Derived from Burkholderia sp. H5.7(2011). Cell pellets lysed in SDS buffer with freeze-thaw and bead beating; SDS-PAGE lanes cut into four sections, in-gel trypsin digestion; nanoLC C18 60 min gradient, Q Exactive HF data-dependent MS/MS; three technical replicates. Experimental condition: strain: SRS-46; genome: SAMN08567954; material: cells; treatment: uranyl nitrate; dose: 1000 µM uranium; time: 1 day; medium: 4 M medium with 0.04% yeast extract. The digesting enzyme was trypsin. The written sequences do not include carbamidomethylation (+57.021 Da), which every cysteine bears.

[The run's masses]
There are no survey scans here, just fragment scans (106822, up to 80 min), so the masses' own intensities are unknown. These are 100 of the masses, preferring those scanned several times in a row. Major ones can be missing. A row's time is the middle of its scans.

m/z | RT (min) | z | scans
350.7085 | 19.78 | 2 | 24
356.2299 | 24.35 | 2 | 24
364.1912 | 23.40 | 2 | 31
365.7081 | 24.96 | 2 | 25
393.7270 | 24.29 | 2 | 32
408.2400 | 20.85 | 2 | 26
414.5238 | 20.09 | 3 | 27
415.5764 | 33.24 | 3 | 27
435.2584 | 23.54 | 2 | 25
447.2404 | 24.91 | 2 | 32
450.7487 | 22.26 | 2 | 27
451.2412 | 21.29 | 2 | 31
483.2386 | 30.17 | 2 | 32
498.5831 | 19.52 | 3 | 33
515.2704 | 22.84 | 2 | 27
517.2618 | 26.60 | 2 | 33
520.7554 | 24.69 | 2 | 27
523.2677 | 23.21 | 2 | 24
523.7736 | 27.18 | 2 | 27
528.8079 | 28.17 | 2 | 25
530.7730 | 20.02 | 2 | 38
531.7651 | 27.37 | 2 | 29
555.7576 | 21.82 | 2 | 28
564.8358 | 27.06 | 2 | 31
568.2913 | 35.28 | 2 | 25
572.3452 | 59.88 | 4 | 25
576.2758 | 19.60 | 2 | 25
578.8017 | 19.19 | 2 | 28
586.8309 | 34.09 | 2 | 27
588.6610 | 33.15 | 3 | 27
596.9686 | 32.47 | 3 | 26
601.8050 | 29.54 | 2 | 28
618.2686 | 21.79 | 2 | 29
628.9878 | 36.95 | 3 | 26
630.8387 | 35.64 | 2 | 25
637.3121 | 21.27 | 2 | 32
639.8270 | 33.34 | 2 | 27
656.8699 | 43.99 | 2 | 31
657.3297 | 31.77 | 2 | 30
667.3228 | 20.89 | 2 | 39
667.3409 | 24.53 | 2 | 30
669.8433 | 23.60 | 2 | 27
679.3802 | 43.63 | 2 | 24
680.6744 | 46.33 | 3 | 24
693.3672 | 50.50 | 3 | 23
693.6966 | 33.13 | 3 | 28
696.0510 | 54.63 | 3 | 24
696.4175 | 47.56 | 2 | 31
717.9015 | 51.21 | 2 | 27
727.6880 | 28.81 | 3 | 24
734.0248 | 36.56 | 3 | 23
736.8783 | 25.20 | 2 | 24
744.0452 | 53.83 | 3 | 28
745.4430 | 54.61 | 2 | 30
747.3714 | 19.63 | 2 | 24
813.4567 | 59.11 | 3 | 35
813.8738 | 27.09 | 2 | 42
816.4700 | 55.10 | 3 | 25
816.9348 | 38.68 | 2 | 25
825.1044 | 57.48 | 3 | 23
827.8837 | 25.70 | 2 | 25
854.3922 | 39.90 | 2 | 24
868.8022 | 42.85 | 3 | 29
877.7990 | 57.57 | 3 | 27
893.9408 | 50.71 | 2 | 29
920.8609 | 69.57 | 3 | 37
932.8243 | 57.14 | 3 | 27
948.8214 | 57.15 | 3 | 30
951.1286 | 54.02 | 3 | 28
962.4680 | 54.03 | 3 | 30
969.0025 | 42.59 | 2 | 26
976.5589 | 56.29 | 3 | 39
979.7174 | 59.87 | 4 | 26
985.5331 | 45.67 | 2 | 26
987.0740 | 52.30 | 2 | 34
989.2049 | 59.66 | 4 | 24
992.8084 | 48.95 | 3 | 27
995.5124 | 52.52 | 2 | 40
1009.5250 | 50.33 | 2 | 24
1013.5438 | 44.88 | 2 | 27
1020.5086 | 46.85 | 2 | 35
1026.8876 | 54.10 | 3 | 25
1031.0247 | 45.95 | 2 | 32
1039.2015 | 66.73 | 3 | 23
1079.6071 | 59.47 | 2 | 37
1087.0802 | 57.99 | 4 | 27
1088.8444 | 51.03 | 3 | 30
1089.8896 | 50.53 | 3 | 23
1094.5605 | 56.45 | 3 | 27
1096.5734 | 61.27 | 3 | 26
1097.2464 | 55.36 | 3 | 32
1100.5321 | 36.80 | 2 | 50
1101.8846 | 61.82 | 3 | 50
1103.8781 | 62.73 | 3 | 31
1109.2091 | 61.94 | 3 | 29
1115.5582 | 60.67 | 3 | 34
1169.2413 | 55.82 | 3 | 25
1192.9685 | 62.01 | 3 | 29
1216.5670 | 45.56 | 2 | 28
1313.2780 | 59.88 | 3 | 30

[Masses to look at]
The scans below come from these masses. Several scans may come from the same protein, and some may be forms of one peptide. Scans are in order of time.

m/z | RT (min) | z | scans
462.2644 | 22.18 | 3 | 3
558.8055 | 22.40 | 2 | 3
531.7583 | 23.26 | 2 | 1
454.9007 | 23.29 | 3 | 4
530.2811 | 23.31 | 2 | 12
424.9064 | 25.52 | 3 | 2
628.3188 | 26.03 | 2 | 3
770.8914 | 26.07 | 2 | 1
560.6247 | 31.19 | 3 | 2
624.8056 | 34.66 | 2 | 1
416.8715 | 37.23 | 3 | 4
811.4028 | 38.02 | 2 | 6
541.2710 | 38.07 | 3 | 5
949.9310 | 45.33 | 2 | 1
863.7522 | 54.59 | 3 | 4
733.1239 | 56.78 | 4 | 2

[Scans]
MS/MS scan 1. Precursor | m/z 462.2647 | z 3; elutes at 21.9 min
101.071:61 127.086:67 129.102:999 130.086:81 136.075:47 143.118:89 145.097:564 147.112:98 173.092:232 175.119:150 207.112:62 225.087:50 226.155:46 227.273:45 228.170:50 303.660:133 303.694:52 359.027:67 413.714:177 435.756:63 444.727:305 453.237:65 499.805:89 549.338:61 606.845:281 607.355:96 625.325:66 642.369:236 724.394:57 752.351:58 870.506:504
Peak annotations: 147.112 -> y1 | 870.506 -> y8 | 435.756 -> y8²⁺ | 499.805 -> y9²⁺ | 549.338 -> y10²⁺ | 642.369 -> y12²⁺ | 173.092 -> b2 | 129.102 -> y1-H2O | 130.086 -> y1-NH3 | 228.170 -> y2-H2O | 145.097 -> a2 | 226.155 -> internal KP | 101.071 -> imm. Q
Sequences that fit:
  TADVKPKQEAAVK, 0.99

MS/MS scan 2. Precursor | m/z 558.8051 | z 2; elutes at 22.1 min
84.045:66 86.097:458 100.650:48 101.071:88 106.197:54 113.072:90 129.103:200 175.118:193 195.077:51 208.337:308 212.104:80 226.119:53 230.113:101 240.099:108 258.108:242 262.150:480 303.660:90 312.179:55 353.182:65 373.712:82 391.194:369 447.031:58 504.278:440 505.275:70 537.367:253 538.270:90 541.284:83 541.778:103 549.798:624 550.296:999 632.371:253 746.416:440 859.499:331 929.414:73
Peak annotations: 175.118 -> y1 | 262.150 -> y2 | 391.194 -> y3 | 504.278 -> y4 | 632.371 -> y5 | 746.416 -> y6 | 373.712 -> y6²⁺ | 859.499 -> y7 | 258.108 -> b2 | 240.099 -> b2-H2O | 353.182 -> b3-H2O | 101.071 -> a1 | 230.113 -> a2 | 549.798 -> p-H2O²⁺ | 550.296 -> p-NH3²⁺ | 84.045 -> imm. E-H2O | 86.097 -> imm. L/I
Sequences that fit:
  QEINKIESR, 0.99

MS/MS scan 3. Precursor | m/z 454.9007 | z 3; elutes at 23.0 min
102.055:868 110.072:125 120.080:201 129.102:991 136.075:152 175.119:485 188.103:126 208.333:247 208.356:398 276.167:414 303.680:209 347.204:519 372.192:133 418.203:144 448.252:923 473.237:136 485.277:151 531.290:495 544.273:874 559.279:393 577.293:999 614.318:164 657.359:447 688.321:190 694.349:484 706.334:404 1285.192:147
Peak annotations: 175.119 -> y1 | 276.167 -> y2 | 347.204 -> y3 | 448.252 -> y4 | 577.293 -> y5 | 706.334 -> y6 | 544.273 -> b6 | 657.359 -> b7 | 559.279 -> y5-H2O | 688.321 -> y6-H2O | 102.055 -> imm. E
Sequences that fit:
  ATKGADIEETATR, 0.99

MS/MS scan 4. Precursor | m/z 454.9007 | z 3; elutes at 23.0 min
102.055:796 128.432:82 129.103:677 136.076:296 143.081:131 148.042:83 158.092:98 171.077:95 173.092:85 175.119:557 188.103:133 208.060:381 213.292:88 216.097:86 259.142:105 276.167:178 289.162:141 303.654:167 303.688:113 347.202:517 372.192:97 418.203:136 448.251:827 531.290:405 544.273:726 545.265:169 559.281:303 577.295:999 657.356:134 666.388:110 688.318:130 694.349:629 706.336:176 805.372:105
The same precursor as scan 3 and at about the same time. The peaks in common include that scan's b6, b7, y1, y2, y3, y4, y5 and y6.
Peak annotations: 175.119 -> y1 | 276.167 -> y2 | 347.202 -> y3 | 448.251 -> y4 | 577.295 -> y5 | 706.336 -> y6 | 173.092 -> b2 | 544.273 -> b6 | 657.356 -> b7 | 158.092 -> y1-NH3 | 259.142 -> y2-NH3 | 559.281 -> y5-H2O | 102.055 -> imm. E
Sequences that fit:
  ATKGADIEETATR, 0.99

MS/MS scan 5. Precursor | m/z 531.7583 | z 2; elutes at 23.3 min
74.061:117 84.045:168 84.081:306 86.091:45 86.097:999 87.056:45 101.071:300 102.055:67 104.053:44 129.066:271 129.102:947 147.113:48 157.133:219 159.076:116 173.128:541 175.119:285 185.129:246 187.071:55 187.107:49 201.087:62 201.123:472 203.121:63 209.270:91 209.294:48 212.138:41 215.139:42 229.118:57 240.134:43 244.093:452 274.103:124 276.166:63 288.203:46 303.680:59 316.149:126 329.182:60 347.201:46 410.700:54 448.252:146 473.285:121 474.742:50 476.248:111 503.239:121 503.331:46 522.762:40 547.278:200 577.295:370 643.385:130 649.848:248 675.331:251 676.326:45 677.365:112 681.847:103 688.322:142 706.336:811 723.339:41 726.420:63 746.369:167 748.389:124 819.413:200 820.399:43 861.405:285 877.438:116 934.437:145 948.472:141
Compared with scan 3, the neutral mass is about 300.18 Da lighter. The peaks in common include that scan's y1, y2, y3, y4, y5 and y6. Shifted by that mass: that scan's b6 to 244.093 (b3 here).
Peak annotations: 175.119 -> y1 | 276.166 -> y2 | 347.201 -> y3 | 448.252 -> y4 | 577.295 -> y5 | 706.336 -> y6 | 819.413 -> y7 | 129.066 -> b2 | 244.093 -> b3 | 688.322 -> y6-H2O | 101.071 -> a2 | 74.061 -> imm. T | 84.045 -> imm. E-H2O | 86.097 -> imm. L/I | 102.055 -> imm. E
Sequences that fit:
  GADIEETATR, 0.99

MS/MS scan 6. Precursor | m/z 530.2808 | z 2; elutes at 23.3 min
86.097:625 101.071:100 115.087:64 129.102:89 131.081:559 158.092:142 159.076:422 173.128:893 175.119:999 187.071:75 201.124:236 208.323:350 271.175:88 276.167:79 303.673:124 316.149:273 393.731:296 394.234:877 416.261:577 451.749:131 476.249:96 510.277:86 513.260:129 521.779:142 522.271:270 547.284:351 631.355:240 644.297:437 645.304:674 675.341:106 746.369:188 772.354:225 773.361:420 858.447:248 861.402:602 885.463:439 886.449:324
Peak annotations: nothing assigned
Sequences that fit: unknown

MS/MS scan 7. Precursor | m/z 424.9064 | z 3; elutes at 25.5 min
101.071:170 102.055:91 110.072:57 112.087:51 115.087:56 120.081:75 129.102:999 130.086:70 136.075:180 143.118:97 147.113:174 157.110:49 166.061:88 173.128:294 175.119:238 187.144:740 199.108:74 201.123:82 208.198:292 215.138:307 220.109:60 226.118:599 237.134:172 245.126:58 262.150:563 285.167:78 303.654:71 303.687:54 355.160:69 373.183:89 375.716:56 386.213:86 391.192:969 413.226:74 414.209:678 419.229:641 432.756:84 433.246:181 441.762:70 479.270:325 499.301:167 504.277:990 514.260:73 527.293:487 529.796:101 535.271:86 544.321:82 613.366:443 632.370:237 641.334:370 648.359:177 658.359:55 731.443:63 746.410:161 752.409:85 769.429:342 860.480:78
Compared with scan 2, this peptide measures about 156.10 Da heavier. Recurring here: that scan's y1, y2, y3, y4, y5 and y6. Shifted by that mass: scan 2's b2 to 414.209 (b3 here).
Peak annotations: 175.119 -> y1 | 262.150 -> y2 | 391.192 -> y3 | 504.277 -> y4 | 632.370 -> y5 | 746.410 -> y6 | 285.167 -> b2 | 414.209 -> b3 | 527.293 -> b4 | 641.334 -> b5 | 769.429 -> b6 | 441.762 -> b7²⁺ | 245.126 -> y2-NH3 | 373.183 -> y3-H2O | 752.409 -> b6-NH3 | 432.756 -> b7-H2O²⁺ | 433.246 -> b7-NH3²⁺ | 386.213 -> a3 | 499.301 -> a4 | 419.229 -> p-NH3³⁺ | 101.071 -> imm. Q | 102.055 -> imm. E | 112.087 -> imm. R-NH3
Sequences that fit:
  RQEINKIESR, 0.99

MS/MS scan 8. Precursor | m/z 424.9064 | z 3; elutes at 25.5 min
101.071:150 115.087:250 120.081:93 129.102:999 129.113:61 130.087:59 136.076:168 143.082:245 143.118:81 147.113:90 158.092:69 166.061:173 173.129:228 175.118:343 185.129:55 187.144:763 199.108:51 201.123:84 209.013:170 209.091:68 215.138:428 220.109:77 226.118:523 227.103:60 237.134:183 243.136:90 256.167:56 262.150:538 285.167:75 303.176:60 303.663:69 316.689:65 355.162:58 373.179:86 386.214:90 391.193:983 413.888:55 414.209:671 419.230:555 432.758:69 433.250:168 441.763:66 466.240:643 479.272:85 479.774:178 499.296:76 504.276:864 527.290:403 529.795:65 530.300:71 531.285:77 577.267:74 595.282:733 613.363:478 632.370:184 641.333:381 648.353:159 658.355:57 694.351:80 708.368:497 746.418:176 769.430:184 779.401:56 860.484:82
The same precursor as scan 7 and at about the same time. The peaks in common include that scan's b6, b7²⁺, y1, y2, y3, y4, y5 and y6.
Peak annotations: 175.118 -> y1 | 262.150 -> y2 | 391.193 -> y3 | 504.276 -> y4 | 632.370 -> y5 | 316.689 -> y5²⁺ | 746.418 -> y6 | 285.167 -> b2 | 414.209 -> b3 | 527.290 -> b4 | 641.333 -> b5 | 769.430 -> b6 | 441.763 -> b7²⁺ | 158.092 -> y1-NH3 | 373.179 -> y3-H2O | 432.758 -> b7-H2O²⁺ | 433.250 -> b7-NH3²⁺ | 129.113 -> a1 | 386.214 -> a3 | 499.296 -> a4 | 419.230 -> p-NH3³⁺ | 215.138 -> internal EI-CO | 243.136 -> internal EI | 101.071 -> imm. Q
Sequences that fit:
  RQEINKIESR, 0.99
Likely also present: AAIEYAGR, 2+, precursor 425.72. Ions: 143.082 -> b2 | 256.167 -> b3 | 303.176 -> y3 | 466.240 -> y4 | 595.282 -> y5 | 708.368 -> y6 | 779.401 -> y7

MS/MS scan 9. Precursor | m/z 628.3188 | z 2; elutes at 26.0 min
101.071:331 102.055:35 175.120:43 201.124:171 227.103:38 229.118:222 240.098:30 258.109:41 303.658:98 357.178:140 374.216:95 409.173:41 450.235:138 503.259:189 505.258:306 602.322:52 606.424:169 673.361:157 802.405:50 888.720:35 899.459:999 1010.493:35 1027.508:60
Peak annotations: 175.120 -> y1 | 374.216 -> y4 | 503.259 -> y5 | 602.322 -> y6 | 673.361 -> y7 | 802.405 -> y8 | 899.459 -> y9 | 450.235 -> y9²⁺ | 1027.508 -> y10 | 229.118 -> b2 | 357.178 -> b3 | 1010.493 -> y10-NH3 | 505.258 -> y10-H2O²⁺ | 201.124 -> a2 | 227.103 -> internal PE | 240.098 -> internal EQ-H2O | 258.109 -> internal EQ | 101.071 -> imm. Q | 102.055 -> imm. E
Sequences that fit:
  VEQPEAVEAAGR, 0.99

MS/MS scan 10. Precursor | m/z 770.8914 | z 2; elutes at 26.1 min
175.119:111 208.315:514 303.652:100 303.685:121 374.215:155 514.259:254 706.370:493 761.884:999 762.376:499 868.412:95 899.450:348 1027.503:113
Relative to scan 9, this peptide measures about 285.15 Da heavier. Shared peaks include scan 9's y1, y4, y9 and y10. Shifted by that mass: scan 9's b2 to 514.259 (b4 here).
Peak annotations: 175.119 -> y1 | 374.215 -> y4 | 899.450 -> y9 | 1027.503 -> y10 | 706.370 -> y13²⁺ | 514.259 -> b4 | 868.412 -> b7 | 761.884 -> p-H2O²⁺ | 762.376 -> p-NH3²⁺
Sequences that fit:
  ERVEQPEAVEAAGR, 0.90

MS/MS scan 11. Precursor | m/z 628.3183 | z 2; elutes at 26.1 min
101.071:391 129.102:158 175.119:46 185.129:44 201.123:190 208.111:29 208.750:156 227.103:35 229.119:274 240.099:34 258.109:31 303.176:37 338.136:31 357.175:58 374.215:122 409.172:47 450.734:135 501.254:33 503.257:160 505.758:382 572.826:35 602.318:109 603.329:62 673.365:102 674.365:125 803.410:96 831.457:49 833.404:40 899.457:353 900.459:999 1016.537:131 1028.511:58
The same precursor as scan 9 and at about the same time. Recurring here: scan 9's b2, b3, y1, y4, y5, y6, y7 and y9.
Peak annotations: 175.119 -> y1 | 303.176 -> y3 | 374.215 -> y4 | 503.257 -> y5 | 602.318 -> y6 | 673.365 -> y7 | 899.457 -> y9 | 229.119 -> b2 | 357.175 -> b3 | 505.758 -> y10-NH3²⁺ | 201.123 -> a2 | 227.103 -> internal PE | 240.099 -> internal EQ-H2O | 258.109 -> internal EQ | 101.071 -> imm. Q
Sequences that fit:
  VEQPEAVEAAGR, 0.99

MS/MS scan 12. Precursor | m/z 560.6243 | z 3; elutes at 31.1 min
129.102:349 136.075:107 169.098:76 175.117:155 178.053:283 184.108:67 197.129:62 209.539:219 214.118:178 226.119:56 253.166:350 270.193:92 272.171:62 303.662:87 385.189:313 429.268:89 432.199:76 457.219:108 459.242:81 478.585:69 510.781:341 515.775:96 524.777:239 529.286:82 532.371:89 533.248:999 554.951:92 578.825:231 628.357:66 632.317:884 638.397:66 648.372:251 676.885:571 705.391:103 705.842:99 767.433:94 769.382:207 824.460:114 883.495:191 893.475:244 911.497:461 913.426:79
Peak annotations: 175.117 -> y1 | 272.171 -> y2 | 432.199 -> y3 | 533.248 -> y4 | 632.317 -> y5 | 769.382 -> y6 | 385.189 -> y6²⁺ | 913.426 -> y8 | 457.219 -> y8²⁺ | 705.842 -> y13²⁺ | 270.193 -> b2 | 638.397 -> b6 | 767.433 -> b7 | 824.460 -> b8 | 911.497 -> b9 | 524.777 -> b10²⁺ | 253.166 -> b2-NH3 | 893.475 -> b9-H2O | 515.775 -> b10-H2O²⁺ | 883.495 -> a9 | 554.951 -> p-NH3³⁺ | 169.098 -> internal PA
Sequences that fit:
  LRPALSEGSHVTCPR, 0.99

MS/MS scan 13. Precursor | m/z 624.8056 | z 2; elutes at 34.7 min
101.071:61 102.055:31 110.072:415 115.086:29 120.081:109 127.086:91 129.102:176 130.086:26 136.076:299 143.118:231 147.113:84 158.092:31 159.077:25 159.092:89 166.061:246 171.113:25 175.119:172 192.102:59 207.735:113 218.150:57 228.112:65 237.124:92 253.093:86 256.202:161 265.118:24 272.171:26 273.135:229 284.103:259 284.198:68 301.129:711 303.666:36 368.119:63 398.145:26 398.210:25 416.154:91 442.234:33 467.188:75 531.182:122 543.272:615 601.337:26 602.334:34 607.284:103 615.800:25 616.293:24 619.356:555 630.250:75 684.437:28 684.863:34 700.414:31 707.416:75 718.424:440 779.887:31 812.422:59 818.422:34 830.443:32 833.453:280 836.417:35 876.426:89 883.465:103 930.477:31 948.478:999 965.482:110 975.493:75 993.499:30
Peak annotations: 175.119 -> y1 | 619.356 -> y5 | 718.424 -> y6 | 833.453 -> y7 | 948.478 -> y8 | 543.272 -> y9²⁺ | 301.129 -> b2 | 416.154 -> b3 | 531.182 -> b4 | 630.250 -> b5 | 158.092 -> y1-NH3 | 602.334 -> y5-NH3 | 700.414 -> y6-H2O | 398.145 -> b3-H2O | 273.135 -> a2 | 615.800 -> p-H2O²⁺ | 616.293 -> p-NH3²⁺ | 253.093 -> internal HD | 368.119 -> internal HDD | 467.188 -> internal HDDV | 110.072 -> imm. H | 120.081 -> imm. F | 136.076 -> imm. Y
Sequences that fit:
  YHDDVPLFSR, 0.99

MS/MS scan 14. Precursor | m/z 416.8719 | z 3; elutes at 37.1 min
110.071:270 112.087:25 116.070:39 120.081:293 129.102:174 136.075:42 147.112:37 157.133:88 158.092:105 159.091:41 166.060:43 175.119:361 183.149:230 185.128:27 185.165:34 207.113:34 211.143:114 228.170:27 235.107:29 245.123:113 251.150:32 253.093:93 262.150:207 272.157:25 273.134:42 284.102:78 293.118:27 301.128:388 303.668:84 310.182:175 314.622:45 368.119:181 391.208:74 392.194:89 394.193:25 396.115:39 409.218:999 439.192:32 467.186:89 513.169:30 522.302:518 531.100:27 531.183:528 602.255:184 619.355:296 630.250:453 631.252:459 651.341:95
Same neutral mass as scan 13, at another charge, but 2 min later. Recurring here: scan 13's b2, b4, b5, y1 and y5.
Peak annotations: 175.119 -> y1 | 262.150 -> y2 | 409.218 -> y3 | 522.302 -> y4 | 619.355 -> y5 | 310.182 -> y5²⁺ | 301.128 -> b2 | 531.183 -> b4 | 630.250 -> b5 | 158.092 -> y1-NH3 | 245.123 -> y2-NH3 | 391.208 -> y3-H2O | 392.194 -> y3-NH3 | 513.169 -> b4-H2O | 273.134 -> a2 | 602.255 -> a5 | 183.149 -> internal PL-CO | 207.113 -> internal FS-CO | 211.143 -> internal PL | 235.107 -> internal FS | 253.093 -> internal HD | 368.119 -> internal HDD | 467.186 -> internal HDDV | 110.071 -> imm. H | 112.087 -> imm. R-NH3 | 120.081 -> imm. F | 136.075 -> imm. Y
Sequences that fit:
  YHDDVPLFSR, 0.99

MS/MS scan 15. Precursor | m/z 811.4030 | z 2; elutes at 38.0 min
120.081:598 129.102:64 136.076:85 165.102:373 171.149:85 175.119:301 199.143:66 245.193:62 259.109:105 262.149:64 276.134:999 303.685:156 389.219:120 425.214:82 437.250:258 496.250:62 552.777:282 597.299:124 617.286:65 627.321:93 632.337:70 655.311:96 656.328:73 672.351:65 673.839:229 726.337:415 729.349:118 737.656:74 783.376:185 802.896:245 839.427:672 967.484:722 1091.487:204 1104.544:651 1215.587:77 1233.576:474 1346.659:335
Peak annotations: 175.119 -> y1 | 262.149 -> y2 | 425.214 -> y3 | 496.250 -> y4 | 597.299 -> y5 | 726.337 -> y6 | 839.427 -> y7 | 967.484 -> y8 | 1104.544 -> y9 | 552.777 -> y9²⁺ | 1233.576 -> y10 | 617.286 -> y10²⁺ | 1346.659 -> y11 | 673.839 -> y11²⁺ | 276.134 -> b2 | 389.219 -> b3 | 655.311 -> b5 | 783.376 -> b6 | 1215.587 -> y10-H2O | 729.349 -> y12-NH3²⁺ | 259.109 -> b2-NH3 | 627.321 -> a5 | 802.896 -> p-NH3²⁺ | 120.081 -> imm. F | 136.076 -> imm. Y
Sequences that fit:
  FQIEHQIETAYSR, 0.99

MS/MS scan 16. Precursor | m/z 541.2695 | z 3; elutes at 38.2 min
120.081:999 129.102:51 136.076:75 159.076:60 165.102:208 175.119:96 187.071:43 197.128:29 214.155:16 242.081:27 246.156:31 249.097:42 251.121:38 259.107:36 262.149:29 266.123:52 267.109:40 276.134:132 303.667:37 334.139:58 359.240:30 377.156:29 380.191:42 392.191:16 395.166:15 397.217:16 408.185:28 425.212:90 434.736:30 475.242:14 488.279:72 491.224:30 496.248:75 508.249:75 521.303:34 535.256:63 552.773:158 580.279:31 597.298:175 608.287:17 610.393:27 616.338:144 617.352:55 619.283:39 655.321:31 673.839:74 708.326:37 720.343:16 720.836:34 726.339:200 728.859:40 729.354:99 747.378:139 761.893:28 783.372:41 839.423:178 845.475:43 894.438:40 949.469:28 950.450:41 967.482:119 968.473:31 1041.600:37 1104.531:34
Same neutral mass as scan 15, in a different charge state and at about the same time. The peaks in common include scan 15's y4, y5, y6, y7, y8, y9, y9²⁺ and y11²⁺.
Peak annotations: 175.119 -> y1 | 262.149 -> y2 | 425.212 -> y3 | 496.248 -> y4 | 597.298 -> y5 | 726.339 -> y6 | 839.423 -> y7 | 967.482 -> y8 | 1104.531 -> y9 | 552.773 -> y9²⁺ | 673.839 -> y11²⁺ | 276.134 -> b2 | 655.321 -> b5 | 783.372 -> b6 | 392.191 -> b6²⁺ | 408.185 -> y3-NH3 | 708.326 -> y6-H2O | 949.469 -> y8-H2O | 950.450 -> y8-NH3 | 475.242 -> y8-H2O²⁺ | 608.287 -> y10-H2O²⁺ | 728.859 -> y12-H2O²⁺ | 729.354 -> y12-NH3²⁺ | 259.107 -> b2-NH3 | 249.097 -> internal EH-H2O | 266.123 -> internal HQ | 267.109 -> internal EH | 377.156 -> internal EHQ-H2O | 380.191 -> internal IEH | 395.166 -> internal EHQ | 508.249 -> internal QIEH | 120.081 -> imm. F | 136.076 -> imm. Y
Sequences that fit:
  FQIEHQIETAYSR, 0.99
Likely also present: DAFMQEIAR, 2+, precursor 540.76. Ions: 187.071 -> b2 | 246.156 -> y2 | 334.139 -> b3 | 359.240 -> y3 | 488.279 -> y4 | 616.338 -> y5 | 747.378 -> y6

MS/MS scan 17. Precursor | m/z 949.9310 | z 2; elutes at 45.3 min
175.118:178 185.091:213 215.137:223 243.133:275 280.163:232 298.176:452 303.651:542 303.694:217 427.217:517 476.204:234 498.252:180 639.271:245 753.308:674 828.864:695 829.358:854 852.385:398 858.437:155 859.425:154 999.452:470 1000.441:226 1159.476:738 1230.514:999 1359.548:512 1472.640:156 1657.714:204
Peak annotations: 175.118 -> y1 | 476.204 -> y4 | 639.271 -> y5 | 753.308 -> y6 | 852.385 -> y7 | 999.452 -> y8 | 1159.476 -> y9 | 1230.514 -> y10 | 1359.548 -> y11 | 1472.640 -> y12 | 828.864 -> y14²⁺ | 243.133 -> b2 | 427.217 -> b4 | 215.137 -> a2 | 185.091 -> internal PS | 280.163 -> internal PSL-H2O | 298.176 -> internal PSL | 498.252 -> internal PSLEA
Sequences that fit:
  IEPSLEACFVNYGEDR, 0.99

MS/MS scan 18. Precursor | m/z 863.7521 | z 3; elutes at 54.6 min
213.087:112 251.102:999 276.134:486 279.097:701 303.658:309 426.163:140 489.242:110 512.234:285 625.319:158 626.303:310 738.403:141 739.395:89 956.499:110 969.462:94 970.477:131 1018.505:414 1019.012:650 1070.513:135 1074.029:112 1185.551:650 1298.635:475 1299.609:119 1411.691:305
Peak annotations: 489.242 -> y4 | 626.303 -> y5 | 739.395 -> y6 | 969.462 -> y8 | 1070.513 -> y9 | 1185.551 -> y10 | 1298.635 -> y11 | 1411.691 -> y12 | 1018.505 -> y18²⁺ | 279.097 -> b2 | 426.163 -> b3 | 1074.029 -> y19-NH3²⁺ | 251.102 -> a2 | 213.087 -> internal PD | 276.134 -> internal FQ | 512.234 -> internal PDIGE | 625.319 -> internal PDIGEI | 1019.012 -> y18²⁺ isotope
Sequences that fit:
  DYFQPDIGEILIDTTEIHDQAR, 0.99

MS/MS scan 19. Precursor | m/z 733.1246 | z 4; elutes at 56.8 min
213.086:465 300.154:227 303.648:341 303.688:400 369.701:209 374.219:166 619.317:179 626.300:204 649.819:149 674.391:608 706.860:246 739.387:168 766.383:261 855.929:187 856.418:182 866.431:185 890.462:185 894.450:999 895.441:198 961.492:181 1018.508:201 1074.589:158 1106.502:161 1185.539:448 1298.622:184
Compared with scan 18, the neutral mass is about 340.23 Da heavier. The peaks in common include scan 18's y5, y6, y10, y11 and y18²⁺. Moved by the same mass: that scan's b2 to 619.317 (b5 here), b3 to 766.383 (b6 here).
Peak annotations: 374.219 -> y3 | 626.300 -> y5 | 739.387 -> y6 | 1185.539 -> y10 | 1298.622 -> y11 | 649.819 -> y11²⁺ | 855.929 -> y15²⁺ | 1018.508 -> y18²⁺ | 619.317 -> b5 | 766.383 -> b6 | 894.450 -> b7 | 895.441 -> b23³⁺ | 961.492 -> y17-NH3²⁺ | 213.086 -> internal PD | 300.154 -> internal IGE
Sequences that fit:
  AIRDYFQPDIGEILIDTTEIHDQAR, 0.90

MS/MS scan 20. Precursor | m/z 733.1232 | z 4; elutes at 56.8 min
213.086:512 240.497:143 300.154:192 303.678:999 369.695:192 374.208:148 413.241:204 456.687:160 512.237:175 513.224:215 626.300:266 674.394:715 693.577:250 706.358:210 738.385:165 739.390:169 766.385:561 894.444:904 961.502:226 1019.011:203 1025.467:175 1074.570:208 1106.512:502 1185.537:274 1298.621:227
The same precursor as scan 19 and at about the same time. The peaks in common include that scan's b6, b7, y5, y6, y10 and y11.
Peak annotations: 374.208 -> y3 | 626.300 -> y5 | 739.390 -> y6 | 1185.537 -> y10 | 1298.621 -> y11 | 706.358 -> y12²⁺ | 766.385 -> b6 | 894.444 -> b7 | 1106.512 -> b9 | 738.385 -> a6 | 213.086 -> internal PD | 300.154 -> internal IGE
Sequences that fit:
  AIRDYFQPDIGEILIDTTEIHDQAR, 0.90

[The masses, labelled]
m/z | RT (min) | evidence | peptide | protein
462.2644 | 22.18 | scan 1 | TADVKPKQEAAVK | a variant or close relative of rne
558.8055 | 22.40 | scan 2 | QEINKIESR | rne
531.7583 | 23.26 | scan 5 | GADIEETATR | rne
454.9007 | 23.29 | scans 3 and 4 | ATKGADIEETATR | rne
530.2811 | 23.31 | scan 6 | no label | -
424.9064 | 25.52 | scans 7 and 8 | RQEINKIESR | rne
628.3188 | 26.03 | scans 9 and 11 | VEQPEAVEAAGR | rne
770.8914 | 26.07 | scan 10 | ERVEQPEAVEAAGR | rne
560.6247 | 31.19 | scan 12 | LRPALSEGSHVTCPR | rne
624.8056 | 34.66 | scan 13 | YHDDVPLFSR | rne
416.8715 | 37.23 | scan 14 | YHDDVPLFSR | rne
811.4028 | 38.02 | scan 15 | FQIEHQIETAYSR | rne
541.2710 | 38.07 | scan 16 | FQIEHQIETAYSR | rne
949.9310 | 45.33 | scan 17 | IEPSLEACFVNYGEDR | rne
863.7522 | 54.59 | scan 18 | DYFQPDIGEILIDTTEIHDQAR | rne
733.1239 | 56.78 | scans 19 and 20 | AIRDYFQPDIGEILIDTTEIHDQAR | rne

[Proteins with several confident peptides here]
- Scans 1, 2, 3, 4, 5, 7, 8, 9, 10, 11, 12, 13, 14, 15, 16, 17, 18, 19 and 20: 13 peptides of Ribonuclease E (rne, A0AAU8UBB9, Burkholderia ubonensis) or of its close relatives.